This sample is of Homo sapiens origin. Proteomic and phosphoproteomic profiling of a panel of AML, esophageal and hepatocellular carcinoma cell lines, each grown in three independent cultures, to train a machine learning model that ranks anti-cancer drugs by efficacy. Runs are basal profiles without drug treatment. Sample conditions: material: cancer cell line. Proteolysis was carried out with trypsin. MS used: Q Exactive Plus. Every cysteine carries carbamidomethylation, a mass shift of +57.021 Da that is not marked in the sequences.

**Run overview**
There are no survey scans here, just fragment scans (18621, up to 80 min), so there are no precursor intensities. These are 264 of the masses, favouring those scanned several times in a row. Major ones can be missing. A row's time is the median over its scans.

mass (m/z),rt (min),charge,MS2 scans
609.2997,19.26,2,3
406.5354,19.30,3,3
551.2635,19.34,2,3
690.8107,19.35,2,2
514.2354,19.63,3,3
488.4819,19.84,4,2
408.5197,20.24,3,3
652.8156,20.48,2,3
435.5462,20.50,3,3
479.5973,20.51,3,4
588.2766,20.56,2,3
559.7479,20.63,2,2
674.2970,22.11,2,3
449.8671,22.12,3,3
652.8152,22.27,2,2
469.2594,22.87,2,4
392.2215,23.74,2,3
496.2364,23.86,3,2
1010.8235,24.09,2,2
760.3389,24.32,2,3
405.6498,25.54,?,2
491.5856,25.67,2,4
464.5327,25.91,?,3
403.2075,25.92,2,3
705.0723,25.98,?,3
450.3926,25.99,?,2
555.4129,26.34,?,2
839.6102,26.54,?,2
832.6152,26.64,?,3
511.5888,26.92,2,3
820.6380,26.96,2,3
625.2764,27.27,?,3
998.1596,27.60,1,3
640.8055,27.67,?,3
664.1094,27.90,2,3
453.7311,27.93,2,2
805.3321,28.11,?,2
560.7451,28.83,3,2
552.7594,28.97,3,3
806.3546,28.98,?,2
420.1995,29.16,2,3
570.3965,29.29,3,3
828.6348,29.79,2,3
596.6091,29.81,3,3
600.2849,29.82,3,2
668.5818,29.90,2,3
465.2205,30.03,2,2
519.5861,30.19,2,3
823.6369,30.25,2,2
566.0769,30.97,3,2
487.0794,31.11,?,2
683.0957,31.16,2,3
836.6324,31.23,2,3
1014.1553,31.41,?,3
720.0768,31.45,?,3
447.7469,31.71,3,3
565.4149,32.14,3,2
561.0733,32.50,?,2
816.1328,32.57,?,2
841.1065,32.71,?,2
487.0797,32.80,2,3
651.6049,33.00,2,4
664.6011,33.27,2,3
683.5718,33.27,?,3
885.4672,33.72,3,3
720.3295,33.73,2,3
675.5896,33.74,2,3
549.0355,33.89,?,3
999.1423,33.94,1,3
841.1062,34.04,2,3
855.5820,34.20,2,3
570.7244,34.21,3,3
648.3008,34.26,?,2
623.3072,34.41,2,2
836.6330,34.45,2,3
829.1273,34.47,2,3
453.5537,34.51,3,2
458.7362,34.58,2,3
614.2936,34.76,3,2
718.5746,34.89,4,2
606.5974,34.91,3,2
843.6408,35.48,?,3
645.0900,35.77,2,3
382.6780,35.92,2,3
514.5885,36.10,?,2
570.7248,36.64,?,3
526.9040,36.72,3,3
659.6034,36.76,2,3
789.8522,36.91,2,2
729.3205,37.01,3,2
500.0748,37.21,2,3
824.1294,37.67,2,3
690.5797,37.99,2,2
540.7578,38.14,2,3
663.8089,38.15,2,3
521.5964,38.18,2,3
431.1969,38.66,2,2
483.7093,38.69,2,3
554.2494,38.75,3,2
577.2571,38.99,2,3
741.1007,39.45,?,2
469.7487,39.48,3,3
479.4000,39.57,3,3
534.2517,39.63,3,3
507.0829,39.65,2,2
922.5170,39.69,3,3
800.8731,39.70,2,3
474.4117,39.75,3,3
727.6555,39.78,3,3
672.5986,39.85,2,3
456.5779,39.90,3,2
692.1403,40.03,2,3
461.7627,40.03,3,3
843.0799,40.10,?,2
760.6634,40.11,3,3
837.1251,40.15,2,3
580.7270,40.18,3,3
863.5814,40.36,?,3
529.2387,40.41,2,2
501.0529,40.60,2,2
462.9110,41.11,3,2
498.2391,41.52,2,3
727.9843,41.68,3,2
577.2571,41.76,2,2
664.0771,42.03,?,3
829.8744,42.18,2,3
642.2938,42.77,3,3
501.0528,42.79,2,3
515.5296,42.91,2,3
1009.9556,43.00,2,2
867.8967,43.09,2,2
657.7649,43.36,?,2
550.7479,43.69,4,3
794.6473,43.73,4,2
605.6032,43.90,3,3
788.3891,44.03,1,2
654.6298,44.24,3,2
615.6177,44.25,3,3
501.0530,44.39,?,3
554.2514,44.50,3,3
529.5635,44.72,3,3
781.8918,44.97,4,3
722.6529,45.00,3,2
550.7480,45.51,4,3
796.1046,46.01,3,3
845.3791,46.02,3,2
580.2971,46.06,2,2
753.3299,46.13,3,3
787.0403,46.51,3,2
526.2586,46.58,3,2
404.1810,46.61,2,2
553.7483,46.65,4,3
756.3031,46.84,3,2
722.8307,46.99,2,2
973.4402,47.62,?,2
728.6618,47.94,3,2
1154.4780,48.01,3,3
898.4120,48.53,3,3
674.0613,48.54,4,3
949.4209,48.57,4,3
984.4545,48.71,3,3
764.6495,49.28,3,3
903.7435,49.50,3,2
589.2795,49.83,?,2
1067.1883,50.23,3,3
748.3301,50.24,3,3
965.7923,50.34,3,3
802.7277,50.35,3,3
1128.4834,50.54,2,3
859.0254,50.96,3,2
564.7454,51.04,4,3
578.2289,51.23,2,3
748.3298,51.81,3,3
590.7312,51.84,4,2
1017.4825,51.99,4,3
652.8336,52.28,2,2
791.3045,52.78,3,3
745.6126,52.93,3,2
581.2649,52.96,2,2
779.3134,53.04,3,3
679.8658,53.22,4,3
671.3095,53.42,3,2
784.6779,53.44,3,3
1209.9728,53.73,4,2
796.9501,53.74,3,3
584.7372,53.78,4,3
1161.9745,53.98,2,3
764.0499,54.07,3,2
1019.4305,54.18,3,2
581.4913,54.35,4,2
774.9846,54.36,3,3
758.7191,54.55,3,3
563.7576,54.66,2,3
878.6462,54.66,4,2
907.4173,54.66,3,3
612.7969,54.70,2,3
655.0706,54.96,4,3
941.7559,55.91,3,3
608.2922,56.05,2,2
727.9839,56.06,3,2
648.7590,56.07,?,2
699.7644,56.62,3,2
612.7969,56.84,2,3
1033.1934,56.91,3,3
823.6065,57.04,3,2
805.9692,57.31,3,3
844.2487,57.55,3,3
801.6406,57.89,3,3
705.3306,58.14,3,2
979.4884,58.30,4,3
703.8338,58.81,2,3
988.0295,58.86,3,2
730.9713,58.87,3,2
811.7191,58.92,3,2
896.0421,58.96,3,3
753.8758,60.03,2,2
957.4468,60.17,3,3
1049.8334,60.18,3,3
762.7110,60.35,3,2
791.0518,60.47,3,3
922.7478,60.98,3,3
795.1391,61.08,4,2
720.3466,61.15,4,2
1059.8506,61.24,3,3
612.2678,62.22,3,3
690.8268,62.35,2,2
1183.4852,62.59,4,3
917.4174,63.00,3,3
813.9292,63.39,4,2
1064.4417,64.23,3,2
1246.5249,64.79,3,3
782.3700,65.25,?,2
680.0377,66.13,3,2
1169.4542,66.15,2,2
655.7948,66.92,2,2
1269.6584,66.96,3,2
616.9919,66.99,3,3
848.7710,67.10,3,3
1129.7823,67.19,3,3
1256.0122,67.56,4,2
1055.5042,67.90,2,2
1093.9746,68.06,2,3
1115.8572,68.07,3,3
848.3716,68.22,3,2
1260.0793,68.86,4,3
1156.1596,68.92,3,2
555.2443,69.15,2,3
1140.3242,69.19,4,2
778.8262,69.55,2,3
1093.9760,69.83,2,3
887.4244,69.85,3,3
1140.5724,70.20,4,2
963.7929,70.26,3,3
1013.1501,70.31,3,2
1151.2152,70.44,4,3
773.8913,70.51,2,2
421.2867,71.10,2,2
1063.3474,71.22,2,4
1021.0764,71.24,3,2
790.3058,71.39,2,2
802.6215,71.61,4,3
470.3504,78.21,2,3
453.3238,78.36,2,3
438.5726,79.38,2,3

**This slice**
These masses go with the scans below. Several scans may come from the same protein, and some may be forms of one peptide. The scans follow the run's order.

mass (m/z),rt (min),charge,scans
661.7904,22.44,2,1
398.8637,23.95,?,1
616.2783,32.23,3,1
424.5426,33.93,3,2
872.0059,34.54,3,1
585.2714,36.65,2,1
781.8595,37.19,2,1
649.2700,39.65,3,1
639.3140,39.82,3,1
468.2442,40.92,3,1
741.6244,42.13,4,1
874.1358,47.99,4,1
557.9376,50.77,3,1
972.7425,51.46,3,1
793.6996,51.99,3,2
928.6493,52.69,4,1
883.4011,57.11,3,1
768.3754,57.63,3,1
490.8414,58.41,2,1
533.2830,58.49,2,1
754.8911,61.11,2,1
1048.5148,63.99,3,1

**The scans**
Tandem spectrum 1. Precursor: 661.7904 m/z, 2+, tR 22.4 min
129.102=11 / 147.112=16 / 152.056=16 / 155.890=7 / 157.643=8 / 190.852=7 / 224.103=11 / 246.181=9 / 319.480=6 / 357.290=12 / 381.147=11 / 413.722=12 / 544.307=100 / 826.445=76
Candidates, best first:
#1 GASNS(+79.97)PGQPNSVK (70%)
#2 GAS(+79.97)NSPGQPNSVK (20%)
Source protein: RNA-binding protein 25 (RBM25, P49756)
Annotation for the first candidate:
mz,ion
147.11,y1 +K
246.18,y2 +V
544.31,y5 +PNS
826.45,y8 +PGQ
413.72,y8²⁺
129.10,y1-H2O

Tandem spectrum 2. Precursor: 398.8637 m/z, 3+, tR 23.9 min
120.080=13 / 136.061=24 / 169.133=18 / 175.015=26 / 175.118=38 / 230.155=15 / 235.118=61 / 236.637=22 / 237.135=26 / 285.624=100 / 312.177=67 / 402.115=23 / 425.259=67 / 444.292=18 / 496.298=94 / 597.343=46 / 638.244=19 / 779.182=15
Candidates, best first:
#1 Y(+79.97)RVAEALHR (99%)
Source protein: Isoform 3 of Dystonin (DST, Q03001-3)
Annotation:
mz,ion
175.12,y1 +R
312.18,y2 +H
425.26,y3 +L
496.30,y4 +A
285.62,b4²⁺

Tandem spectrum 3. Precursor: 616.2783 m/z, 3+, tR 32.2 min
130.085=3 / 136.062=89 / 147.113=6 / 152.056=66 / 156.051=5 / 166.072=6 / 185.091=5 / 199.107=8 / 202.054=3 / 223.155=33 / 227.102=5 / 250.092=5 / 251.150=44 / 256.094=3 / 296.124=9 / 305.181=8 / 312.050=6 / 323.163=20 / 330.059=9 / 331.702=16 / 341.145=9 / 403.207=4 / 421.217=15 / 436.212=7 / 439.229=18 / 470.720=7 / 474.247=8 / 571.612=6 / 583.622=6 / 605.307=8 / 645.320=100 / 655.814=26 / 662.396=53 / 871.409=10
Candidates, best first:
#1 HLSTPSSVS(+79.97)PEPQDSAK (75%)
#2 HLSTPSS(+79.97)VSPEPQDSAK (10%)
Source protein: Isoform 2 of Rho guanine nucleotide exchange factor 12 (ARHGEF12, Q9NZN5-2) (or a close relative)
Annotation for the first candidate:
mz,ion
147.11,y1 +K
305.18,y3 +SA
645.32,y6 +PQD
323.16,y6²⁺
871.41,y8 +PE
436.21,y8²⁺
251.15,b2 +HL
439.23,b4 +ST
130.09,y1-NH3
470.72,y9-H3PO4²⁺
655.81,y13-H3PO4²⁺
421.22,b4-H2O
605.31,b6-H2O
223.16,a2
583.62,precursor-H3PO4³⁺
185.09,internal PS
199.11,internal TP
227.10,internal PE
341.15,internal PQD

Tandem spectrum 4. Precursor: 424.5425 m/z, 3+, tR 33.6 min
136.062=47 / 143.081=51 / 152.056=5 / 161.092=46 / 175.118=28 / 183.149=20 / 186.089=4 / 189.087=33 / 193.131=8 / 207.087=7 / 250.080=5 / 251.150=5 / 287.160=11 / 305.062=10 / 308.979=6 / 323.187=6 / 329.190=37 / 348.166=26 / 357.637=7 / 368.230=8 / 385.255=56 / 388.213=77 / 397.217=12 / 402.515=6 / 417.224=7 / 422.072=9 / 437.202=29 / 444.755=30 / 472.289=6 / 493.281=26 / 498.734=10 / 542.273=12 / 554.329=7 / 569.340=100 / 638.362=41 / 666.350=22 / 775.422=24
Candidates, best first:
#1 STPLHS(+79.97)PSPIR (99%)
Source protein: BAG family molecular chaperone regulator 3 (BAG3, O95817)
Annotation:
mz,ion
175.12,y1 +R
385.26,y3 +PI
193.13,y3²⁺
472.29,y4 +S
569.34,y5 +P
437.20,y7²⁺ +HS(+79.97)
542.27,y9²⁺ +PL
189.09,b2 +ST
368.23,y3-NH3
638.36,y6-H3PO4
775.42,y7-H3PO4
388.21,y7-H3PO4²⁺
444.76,y8-H3PO4²⁺
493.28,y9-H3PO4²⁺
161.09,a2
251.15,internal LH
305.06,internal HS(+79.97)

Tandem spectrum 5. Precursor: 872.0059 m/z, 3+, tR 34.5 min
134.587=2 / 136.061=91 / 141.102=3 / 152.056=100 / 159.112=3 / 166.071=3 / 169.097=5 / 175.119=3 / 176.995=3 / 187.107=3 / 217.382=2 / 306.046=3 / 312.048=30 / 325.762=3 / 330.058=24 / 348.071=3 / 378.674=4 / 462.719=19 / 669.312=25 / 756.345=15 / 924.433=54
Candidates, best first:
#1 VSTGDTSPCGTEEDSS(+79.97)PASPMHER (25%)
#2 VSTGDTS(+79.97)PCGTEEDSSPASPMHER (20%)
Source protein: Uncharacterized protein KIAA0930 (KIAA0930, Q6ICG6), if the peptide is right
Annotation for the first candidate:
mz,ion
175.12,y1 +R
669.31,y5
756.35,y6 +S
378.67,y6²⁺
924.43,y8 +PA
462.72,y8²⁺
187.11,b2 +VS
169.10,b2-H2O
159.11,a2

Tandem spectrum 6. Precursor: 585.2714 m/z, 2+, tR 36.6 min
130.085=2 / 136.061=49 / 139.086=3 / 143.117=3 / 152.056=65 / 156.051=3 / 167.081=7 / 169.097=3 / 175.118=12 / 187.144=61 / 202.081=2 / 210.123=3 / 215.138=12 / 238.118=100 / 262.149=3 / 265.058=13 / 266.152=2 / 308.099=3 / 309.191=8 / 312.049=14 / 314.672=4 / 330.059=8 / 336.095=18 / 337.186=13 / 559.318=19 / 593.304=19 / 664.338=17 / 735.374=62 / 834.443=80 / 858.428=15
Candidates, best first:
#1 S(+79.97)PAVAAPAYSR (99%)
Source protein: Heat shock protein beta-1 (HSPB1, P04792)
Annotation:
mz,ion
175.12,y1 +R
262.15,y2 +S
593.30,y5 +PAY
664.34,y6 +A
735.37,y7 +A
834.44,y8 +V
265.06,b2 +S(+79.97)P
336.10,b3 +A
167.08,b2-H3PO4
238.12,b3-H3PO4
337.19,b4-H3PO4
308.10,a3
169.10,internal PA

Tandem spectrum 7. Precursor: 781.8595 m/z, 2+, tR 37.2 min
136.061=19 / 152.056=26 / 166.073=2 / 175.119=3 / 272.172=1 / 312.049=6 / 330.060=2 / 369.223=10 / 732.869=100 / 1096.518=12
Candidates, best first:
#1 SAGAENPRPFS(+79.97)PPR (50%)
#2 S(+79.97)AGAENPRPFSPPR (10%)
Source protein: Isoform 2 of Synaptopodin (SYNPO, Q8N3V7-2), if the peptide is right
Annotation for the first candidate:
mz,ion
175.12,y1 +R
272.17,y2 +P
369.22,y3 +P
1096.52,b11-H3PO4
732.87,precursor-H3PO4²⁺

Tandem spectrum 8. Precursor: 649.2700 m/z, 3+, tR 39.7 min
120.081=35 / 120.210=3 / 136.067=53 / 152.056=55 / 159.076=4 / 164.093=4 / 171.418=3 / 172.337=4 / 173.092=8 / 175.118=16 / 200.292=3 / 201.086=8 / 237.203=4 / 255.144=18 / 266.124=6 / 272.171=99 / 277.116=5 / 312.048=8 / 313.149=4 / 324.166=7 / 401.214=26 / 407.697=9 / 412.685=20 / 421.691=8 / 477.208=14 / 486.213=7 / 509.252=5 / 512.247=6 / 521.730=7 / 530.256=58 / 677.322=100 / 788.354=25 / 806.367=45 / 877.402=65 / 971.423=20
Candidates, best first:
#1 VSHQGYS(+79.97)TEAEFEEPR (85%)
#2 VSHQGYST(+79.97)EAEFEEPR (15%)
Source protein: Alpha-2-macroglobulin receptor-associated protein (LRPAP1, P30533)
Annotation for the first candidate:
mz,ion
175.12,y1 +R
272.17,y2 +P
401.21,y3 +E
530.26,y4 +E
677.32,y5 +F
806.37,y6 +E
877.40,y7 +A
324.17,b3 +VSH
255.14,y2-NH3
512.25,y4-H2O
788.35,y6-H2O
421.69,b8-H3PO4²⁺
971.42,b9-H3PO4
486.21,b9-H3PO4²⁺
521.73,b10-H3PO4²⁺
173.09,internal EA-CO
201.09,internal EA
266.12,internal HQ
277.12,internal EF
120.08,immonium F

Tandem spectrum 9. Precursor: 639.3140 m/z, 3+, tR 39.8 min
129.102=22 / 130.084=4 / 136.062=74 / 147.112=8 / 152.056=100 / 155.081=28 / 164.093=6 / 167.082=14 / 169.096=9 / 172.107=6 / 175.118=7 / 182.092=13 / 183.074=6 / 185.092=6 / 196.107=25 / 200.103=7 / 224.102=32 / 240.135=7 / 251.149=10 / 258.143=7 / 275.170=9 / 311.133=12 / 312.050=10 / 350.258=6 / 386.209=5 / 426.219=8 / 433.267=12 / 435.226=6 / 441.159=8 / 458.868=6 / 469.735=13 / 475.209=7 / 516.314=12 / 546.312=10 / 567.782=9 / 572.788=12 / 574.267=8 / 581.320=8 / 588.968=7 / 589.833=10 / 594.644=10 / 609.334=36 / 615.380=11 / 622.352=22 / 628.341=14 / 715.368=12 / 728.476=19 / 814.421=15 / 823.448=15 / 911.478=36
Candidates, best first:
#1 QAQTQTS(+79.97)PEHLVLQQK (45%)
#2 QAQT(+79.97)QTSPEHLVLQQK (30%)
#3 QAQTQT(+79.97)SPEHLVLQQK (20%)
Source protein: Cip1-interacting zinc finger protein (CIZ1, Q9ULV3)
Annotation for the first candidate:
mz,ion
147.11,y1 +K
275.17,y2 +Q
516.31,y4 +LQ
615.38,y5 +V
728.48,y6 +L
433.27,y7²⁺ +H
546.31,y9²⁺ +PE
200.10,b2 +QA
129.10,y1-H2O
130.08,y1-NH3
258.14,y2-NH3
386.21,y3-NH3
182.09,b2-H2O
183.07,b2-NH3
311.13,b3-NH3
172.11,a2

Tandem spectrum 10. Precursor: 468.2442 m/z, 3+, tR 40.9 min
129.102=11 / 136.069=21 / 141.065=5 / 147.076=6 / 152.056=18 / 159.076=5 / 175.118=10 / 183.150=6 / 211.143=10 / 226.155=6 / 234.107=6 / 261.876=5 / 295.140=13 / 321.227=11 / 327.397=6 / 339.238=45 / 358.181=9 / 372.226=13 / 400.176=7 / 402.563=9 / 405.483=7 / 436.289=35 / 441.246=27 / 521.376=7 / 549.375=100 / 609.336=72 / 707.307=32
Candidates, best first:
#1 KPIPIM(+15.99)PAS(+79.97)PQK (99%)
Source protein: Dynamin-1-like protein (DNM1L, O00429)
Annotation:
mz,ion
372.23,y3 +PQK
707.31,y6 +PAS(+79.97)
226.16,b2 +KP
339.24,b3 +I
436.29,b4 +P
549.38,b5 +I
129.10,y1-H2O
441.25,y4-H3PO4
609.34,y6-H3PO4
321.23,b3-H2O
183.15,internal PI-CO
211.14,internal PI
358.18,internal PIM(+15.99)

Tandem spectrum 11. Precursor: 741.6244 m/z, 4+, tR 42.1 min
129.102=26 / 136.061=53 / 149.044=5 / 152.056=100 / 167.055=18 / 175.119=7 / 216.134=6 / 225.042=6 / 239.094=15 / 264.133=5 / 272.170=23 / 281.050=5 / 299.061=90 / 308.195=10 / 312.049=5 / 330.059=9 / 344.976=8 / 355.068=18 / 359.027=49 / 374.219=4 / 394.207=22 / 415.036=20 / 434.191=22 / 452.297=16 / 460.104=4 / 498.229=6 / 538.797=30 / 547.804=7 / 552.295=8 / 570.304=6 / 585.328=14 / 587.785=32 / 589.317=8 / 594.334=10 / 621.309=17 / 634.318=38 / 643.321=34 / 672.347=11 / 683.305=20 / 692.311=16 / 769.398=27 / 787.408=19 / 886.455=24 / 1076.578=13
Candidates, best first:
#1 VSKPSQLQAHTPASQQT(+79.97)PPLPPYASPR (45%)
#2 VSKPSQLQAHTPAS(+79.97)QQTPPLPPYASPR (10%)
Source protein: Paired amphipathic helix protein Sin3a (SIN3A, Q96ST3), if the peptide is right
Annotation for the first candidate:
mz,ion
175.12,y1 +R
272.17,y2 +P
787.41,y7
394.21,y7²⁺
547.80,y10²⁺ +PPL
1076.58,b10
538.80,b10²⁺
589.32,b11²⁺ +T
672.35,y6-H2O
769.40,y7-H2O
886.46,b17-H3PO4²⁺
308.20,internal PPL

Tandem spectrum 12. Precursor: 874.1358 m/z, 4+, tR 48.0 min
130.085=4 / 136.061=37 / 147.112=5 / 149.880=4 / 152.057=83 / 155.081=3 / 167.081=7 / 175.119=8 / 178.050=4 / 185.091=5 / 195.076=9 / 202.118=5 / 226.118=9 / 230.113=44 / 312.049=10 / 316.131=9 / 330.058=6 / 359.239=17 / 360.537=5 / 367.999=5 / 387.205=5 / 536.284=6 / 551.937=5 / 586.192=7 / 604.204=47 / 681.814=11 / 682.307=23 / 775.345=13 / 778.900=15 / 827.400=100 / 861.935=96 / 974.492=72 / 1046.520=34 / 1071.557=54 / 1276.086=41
Candidates, best first:
#1 TQPSMVSNPGSCSDPQPS(+79.97)PEMKPHSYLDAIR (90%)
Source protein: E3 ubiquitin-protein ligase makorin-2 (MKRN2, Q9H000)
Annotation:
mz,ion
175.12,y1 +R
359.24,y3 +AI
1071.56,y9
536.28,y9²⁺
778.90,y13²⁺
230.11,b2 +TQ
861.94,y15-H3PO4²⁺
1276.09,y23-H3PO4²⁺
202.12,a2
155.08,internal PG
167.08,internal PS-H2O
185.09,internal PS
226.12,internal QP
316.13,internal PSM
604.20,internal PGSCSD

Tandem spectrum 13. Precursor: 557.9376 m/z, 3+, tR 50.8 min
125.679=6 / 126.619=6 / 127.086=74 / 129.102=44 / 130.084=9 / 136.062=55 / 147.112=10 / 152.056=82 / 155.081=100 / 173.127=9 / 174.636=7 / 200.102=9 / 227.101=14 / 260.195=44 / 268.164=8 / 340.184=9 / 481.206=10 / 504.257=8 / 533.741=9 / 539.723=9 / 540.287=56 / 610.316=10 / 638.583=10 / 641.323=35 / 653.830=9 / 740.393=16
Candidates, best first:
#1 GPLSS(+79.97)APEIVHEDLK (80%)
#2 GPLS(+79.97)SAPEIVHEDLK (15%)
Source protein: Cyclin-dependent kinase 16 (CDK16, Q00536)
Annotation for the first candidate:
mz,ion
147.11,y1 +K
260.20,y2 +L
641.32,y5 +HED
740.39,y6 +V
540.29,y9²⁺ +PEI
155.08,b2 +GP
268.16,b3 +L
129.10,y1-H2O
130.08,y1-NH3
610.32,y11-H3PO4²⁺
653.83,y12-H3PO4²⁺
127.09,a2
227.10,internal PE
340.18,internal PEI

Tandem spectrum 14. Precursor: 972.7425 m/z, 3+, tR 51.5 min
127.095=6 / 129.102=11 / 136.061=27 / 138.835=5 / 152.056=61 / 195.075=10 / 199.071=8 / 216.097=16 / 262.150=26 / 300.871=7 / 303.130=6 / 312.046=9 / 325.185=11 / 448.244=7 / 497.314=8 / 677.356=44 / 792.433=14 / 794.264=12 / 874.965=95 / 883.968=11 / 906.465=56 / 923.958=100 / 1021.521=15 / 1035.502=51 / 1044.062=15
Candidates, best first: unassigned

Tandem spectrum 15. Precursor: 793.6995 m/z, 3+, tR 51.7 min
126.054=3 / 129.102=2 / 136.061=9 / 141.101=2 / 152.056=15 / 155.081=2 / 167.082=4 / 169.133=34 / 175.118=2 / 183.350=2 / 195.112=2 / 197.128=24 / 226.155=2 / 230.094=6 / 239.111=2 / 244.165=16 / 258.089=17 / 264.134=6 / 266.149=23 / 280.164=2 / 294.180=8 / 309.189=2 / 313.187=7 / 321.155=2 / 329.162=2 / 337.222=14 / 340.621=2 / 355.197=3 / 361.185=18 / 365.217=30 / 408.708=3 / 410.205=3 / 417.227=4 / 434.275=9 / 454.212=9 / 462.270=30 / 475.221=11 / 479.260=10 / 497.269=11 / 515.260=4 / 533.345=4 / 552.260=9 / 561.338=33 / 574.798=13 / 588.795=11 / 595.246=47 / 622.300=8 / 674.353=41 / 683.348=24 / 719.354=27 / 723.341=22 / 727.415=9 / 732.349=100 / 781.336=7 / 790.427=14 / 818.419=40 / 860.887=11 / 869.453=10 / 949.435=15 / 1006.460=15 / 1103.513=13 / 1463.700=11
Candidates, best first:
#1 VPPAPVPCPPPS(+79.97)PGPSAVPSS(+79.97)PK (95%)
Source protein: BAG family molecular chaperone regulator 3 (BAG3, O95817)
Annotation:
mz,ion
244.17,y2 +PK
595.25,y5 +PSS(+79.97)
949.44,y9
475.22,y9²⁺
1006.46,y10 +G
1103.51,y11 +P
552.26,y11²⁺
781.34,y15²⁺
197.13,b2 +VP
294.18,b3 +P
365.22,b4 +A
462.27,b5 +P
561.34,b6 +V
818.42,b8 +PC
129.10,y1-H2O
226.16,y2-H2O
313.19,y3-H3PO4
497.27,y5-H3PO4
1463.70,y15-H3PO4
732.35,y15-H3PO4²⁺
860.89,y17-H3PO4²⁺
169.13,a2
337.22,a4
434.28,a5
533.35,a6
790.43,a8
155.08,internal PG
195.11,internal PP
230.09,internal PC-CO
258.09,internal PC
266.15,internal PPA
355.20,internal PSAV
410.21,internal PGPSA
454.21,internal PVPC
622.30,internal PAPVPC

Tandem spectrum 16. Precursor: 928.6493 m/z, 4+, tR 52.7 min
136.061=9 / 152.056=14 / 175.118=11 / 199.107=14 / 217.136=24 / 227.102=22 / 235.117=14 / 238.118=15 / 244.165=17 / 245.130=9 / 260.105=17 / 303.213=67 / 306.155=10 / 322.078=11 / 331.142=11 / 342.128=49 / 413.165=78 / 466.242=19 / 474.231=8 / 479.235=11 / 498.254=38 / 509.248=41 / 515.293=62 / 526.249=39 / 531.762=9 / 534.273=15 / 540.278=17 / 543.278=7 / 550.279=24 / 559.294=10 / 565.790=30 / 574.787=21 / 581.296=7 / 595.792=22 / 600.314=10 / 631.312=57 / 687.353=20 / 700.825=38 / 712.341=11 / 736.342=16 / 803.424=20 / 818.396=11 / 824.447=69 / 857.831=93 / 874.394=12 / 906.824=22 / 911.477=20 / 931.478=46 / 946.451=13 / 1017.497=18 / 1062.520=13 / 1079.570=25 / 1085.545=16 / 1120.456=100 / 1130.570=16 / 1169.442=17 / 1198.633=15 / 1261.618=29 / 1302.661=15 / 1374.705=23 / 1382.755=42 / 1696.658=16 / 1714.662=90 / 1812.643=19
Candidates, best first:
#1 MLPHAPGVQMQAIPEDAIPEES(+79.97)GDEDEDDPDKR (90%)
Source protein: Histone deacetylase 1 (HDAC1, Q13547)
Annotation:
mz,ion
175.12,y1 +R
303.21,y2 +K
515.29,y4 +PD
874.39,y7 +EDD
1812.64,y15
906.82,y15²⁺
1169.44,y20²⁺
245.13,b2 +ML
550.28,b5 +PHA
803.42,b8 +PGV
931.48,b9 +Q
466.24,b9²⁺
1062.52,b10 +M
531.76,b10²⁺
595.79,b11²⁺ +Q
1261.62,b12 +A
631.31,b12²⁺
1374.71,b13 +I
1714.66,y15-H3PO4
857.83,y15-H3PO4²⁺
1120.46,y20-H3PO4²⁺
1696.66,b31-NH3²⁺
217.14,a2
199.11,internal PE-CO
227.10,internal PE
235.12,internal PH
260.11,internal QM
306.16,internal PHA
331.14,internal MQA
342.13,internal PED
413.17,internal PEDA
526.25,internal PEDAI
559.29,internal PHAPGV

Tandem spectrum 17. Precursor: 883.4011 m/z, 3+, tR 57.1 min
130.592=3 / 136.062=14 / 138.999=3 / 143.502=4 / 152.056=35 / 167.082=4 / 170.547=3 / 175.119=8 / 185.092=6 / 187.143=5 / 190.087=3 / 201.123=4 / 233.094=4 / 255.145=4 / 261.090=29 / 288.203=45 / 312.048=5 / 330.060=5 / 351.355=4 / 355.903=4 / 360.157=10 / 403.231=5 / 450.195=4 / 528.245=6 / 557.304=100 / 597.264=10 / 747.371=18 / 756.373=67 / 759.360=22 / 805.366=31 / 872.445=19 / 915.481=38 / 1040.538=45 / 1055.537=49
Candidates, best first:
#1 MEVLS(+79.97)PASPGGLSDGNPSLSDPSTPR (25%)
#2 MEVLSPAS(+79.97)PGGLSDGNPSLSDPSTPR (15%)
#3 MEVLSPASPGGLS(+79.97)DGNPSLSDPSTPR (10%)
#4 MEVLSPASPGGLSDGNPS(+79.97)LSDPSTPR (10%)
Source protein: Myb/SANT-like DNA-binding domain-containing protein 2 (MSANTD2, Q6P1R3), if the peptide is right
Annotation for the first candidate:
mz,ion
175.12,y1 +R
557.30,y5
759.36,y7 +SD
872.45,y8 +L
261.09,b2 +ME
360.16,b3 +V
255.15,y2-NH3
233.09,a2

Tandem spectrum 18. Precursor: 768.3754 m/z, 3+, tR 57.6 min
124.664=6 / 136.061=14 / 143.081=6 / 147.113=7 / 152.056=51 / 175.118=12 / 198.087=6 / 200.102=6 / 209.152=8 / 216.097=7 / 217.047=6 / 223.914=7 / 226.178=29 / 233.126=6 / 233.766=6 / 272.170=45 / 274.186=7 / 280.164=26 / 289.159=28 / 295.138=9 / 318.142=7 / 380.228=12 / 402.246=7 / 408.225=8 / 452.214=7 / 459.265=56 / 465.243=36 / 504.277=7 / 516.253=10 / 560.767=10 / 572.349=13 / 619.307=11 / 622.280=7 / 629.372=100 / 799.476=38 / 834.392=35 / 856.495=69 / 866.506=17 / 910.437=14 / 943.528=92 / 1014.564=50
Candidates, best first:
#1 GAS(+79.97)PLGPGSAAGSGAAASGGLGLGLGGR (55%)
#2 GASPLGPGS(+79.97)AAGSGAAASGGLGLGLGGR (20%)
#3 GASPLGPGSAAGS(+79.97)GAAASGGLGLGLGGR (20%)
Source protein: Myb/SANT-like DNA-binding domain-containing protein 2 (MSANTD2, Q6P1R3)
Annotation for the first candidate:
mz,ion
175.12,y1 +R
289.16,y3 +GG
402.25,y4 +L
459.27,y5 +G
572.35,y6 +L
629.37,y7 +G
799.48,y9 +GL
856.50,y10 +G
943.53,y11 +S
1014.56,y12 +A
198.09,b3-H3PO4
295.14,b4-H3PO4
408.23,b5-H3PO4
465.24,b6-H3PO4
143.08,internal AA
200.10,internal AAG
216.10,internal GSA

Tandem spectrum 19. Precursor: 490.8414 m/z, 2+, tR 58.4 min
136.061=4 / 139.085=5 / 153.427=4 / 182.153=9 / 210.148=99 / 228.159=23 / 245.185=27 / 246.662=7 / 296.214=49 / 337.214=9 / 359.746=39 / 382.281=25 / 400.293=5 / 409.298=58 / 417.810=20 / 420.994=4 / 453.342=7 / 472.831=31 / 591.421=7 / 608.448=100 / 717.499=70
Candidates, best first: unknown

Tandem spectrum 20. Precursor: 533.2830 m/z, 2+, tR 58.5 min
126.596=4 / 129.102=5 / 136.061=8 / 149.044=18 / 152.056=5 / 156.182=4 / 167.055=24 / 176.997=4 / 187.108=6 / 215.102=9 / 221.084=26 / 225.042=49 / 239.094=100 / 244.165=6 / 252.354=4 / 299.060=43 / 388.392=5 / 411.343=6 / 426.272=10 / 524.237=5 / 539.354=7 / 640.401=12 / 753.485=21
Candidates, best first:
#1 VDLTLLS(+79.97)PK (99%)
Source protein: Isoform 4 of Microtubule-associated protein 4 (MAP4, P27816-4)
Annotation:
mz,ion
244.17,y2 +PK
215.10,b2 +VD
129.10,y1-H2O
426.27,y4-H3PO4
539.35,y5-H3PO4
640.40,y6-H3PO4
753.49,y7-H3PO4
187.11,a2

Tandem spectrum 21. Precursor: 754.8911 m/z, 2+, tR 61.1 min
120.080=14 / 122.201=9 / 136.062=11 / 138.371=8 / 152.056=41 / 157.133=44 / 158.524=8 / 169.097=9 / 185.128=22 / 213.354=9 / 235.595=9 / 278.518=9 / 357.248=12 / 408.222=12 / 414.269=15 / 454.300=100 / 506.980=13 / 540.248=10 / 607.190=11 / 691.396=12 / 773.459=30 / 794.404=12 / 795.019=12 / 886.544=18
Candidates, best first:
#1 ALSS(+79.97)PSLAFTPPIK (70%)
#2 ALS(+79.97)SPSLAFTPPIK (10%)
Source protein: Nucleoporin NUP35 (NUP35, Q8NFH5), if the peptide is right
Annotation for the first candidate:
mz,ion
357.25,y3 +PIK
454.30,y4 +P
773.46,y7 +AFT
886.54,y8 +L
185.13,b2 +AL
157.13,a2
120.08,immonium F

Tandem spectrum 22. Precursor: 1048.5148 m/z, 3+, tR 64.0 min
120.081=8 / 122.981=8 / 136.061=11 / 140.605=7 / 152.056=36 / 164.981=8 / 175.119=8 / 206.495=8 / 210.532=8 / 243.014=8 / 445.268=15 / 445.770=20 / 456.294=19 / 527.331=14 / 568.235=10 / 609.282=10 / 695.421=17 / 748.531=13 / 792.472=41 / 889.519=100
Candidates, best first:
#1 LSGINEIPRPFS(+79.97)PPVTSNTS(+79.97)PPPAAPLAR (20%)
#2 LS(+79.97)GINEIPRPFS(+79.97)PPVTSNTSPPPAAPLAR (5%)
#3 LS(+79.97)GINEIPRPFSPPVTSNTS(+79.97)PPPAAPLAR (5%)
#4 LSGINEIPRPFS(+79.97)PPVTS(+79.97)NTSPPPAAPLAR (5%)
Source protein: F-BAR domain only protein 2 (FCHO2, Q0JRZ9), if the peptide is right
Annotation for the first candidate:
mz,ion
175.12,y1 +R
456.29,y4 +PLA
527.33,y5 +A
695.42,y7 +PA
792.47,y8 +P
889.52,y9 +P
445.27,y9²⁺
120.08,immonium F

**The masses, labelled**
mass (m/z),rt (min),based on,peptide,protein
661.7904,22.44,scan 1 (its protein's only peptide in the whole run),GASNS(+79.97)PGQPNSVK (site uncertain),RBM25 (rests on one peptide)
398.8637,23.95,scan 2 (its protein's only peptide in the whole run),Y(+79.97)RVAEALHR,DST (rests on one peptide)
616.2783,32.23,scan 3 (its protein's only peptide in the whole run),HLSTPSSVS(+79.97)PEPQDSAK (site uncertain),ARHGEF12 (or a close relative) (rests on one peptide)
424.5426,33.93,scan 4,STPLHS(+79.97)PSPIR,BAG3
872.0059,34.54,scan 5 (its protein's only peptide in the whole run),VSTGDTSPCGTEEDSS(+79.97)PASPMHER (only a guess),"KIAA0930, if the peptide is right (rests on one peptide)"
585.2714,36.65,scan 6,S(+79.97)PAVAAPAYSR,HSPB1
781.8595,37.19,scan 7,SAGAENPRPFS(+79.97)PPR (only a guess),"SYNPO, if the peptide is right"
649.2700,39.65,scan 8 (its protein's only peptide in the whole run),VSHQGYS(+79.97)TEAEFEEPR (site uncertain),LRPAP1 (rests on one peptide)
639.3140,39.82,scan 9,QAQTQTS(+79.97)PEHLVLQQK (site uncertain),CIZ1
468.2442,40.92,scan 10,KPIPIM(+15.99)PAS(+79.97)PQK,DNM1L
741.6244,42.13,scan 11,VSKPSQLQAHTPASQQT(+79.97)PPLPPYASPR (only a guess),"SIN3A, if the peptide is right"
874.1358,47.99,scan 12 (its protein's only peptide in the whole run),TQPSMVSNPGSCSDPQPS(+79.97)PEMKPHSYLDAIR,MKRN2 (rests on one peptide)
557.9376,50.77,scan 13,GPLSS(+79.97)APEIVHEDLK (site uncertain),CDK16
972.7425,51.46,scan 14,unassigned,-
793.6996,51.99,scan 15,VPPAPVPCPPPS(+79.97)PGPSAVPSS(+79.97)PK,BAG3
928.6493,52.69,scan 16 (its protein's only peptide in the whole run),MLPHAPGVQMQAIPEDAIPEES(+79.97)GDEDEDDPDKR,HDAC1 (rests on one peptide)
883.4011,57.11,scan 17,MEVLS(+79.97)PASPGGLSDGNPSLSDPSTPR (only a guess),"MSANTD2, if the peptide is right"
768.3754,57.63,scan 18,GAS(+79.97)PLGPGSAAGSGAAASGGLGLGLGGR (site uncertain),MSANTD2
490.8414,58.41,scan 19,unassigned,-
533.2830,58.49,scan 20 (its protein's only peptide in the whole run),VDLTLLS(+79.97)PK,MAP4 (rests on one peptide)
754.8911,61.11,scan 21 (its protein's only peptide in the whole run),ALSS(+79.97)PSLAFTPPIK (uncertain),"NUP35, if the peptide is right (rests on one peptide)"
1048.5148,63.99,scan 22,LSGINEIPRPFS(+79.97)PPVTSNTS(+79.97)PPPAAPLAR (only a guess),"FCHO2, if the peptide is right"

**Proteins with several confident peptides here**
- Scans 4 and 15: 2 peptides of BAG family molecular chaperone regulator 3 (BAG3, O95817). These scans cover residues 284-294 and 366-388 of its 575 residues.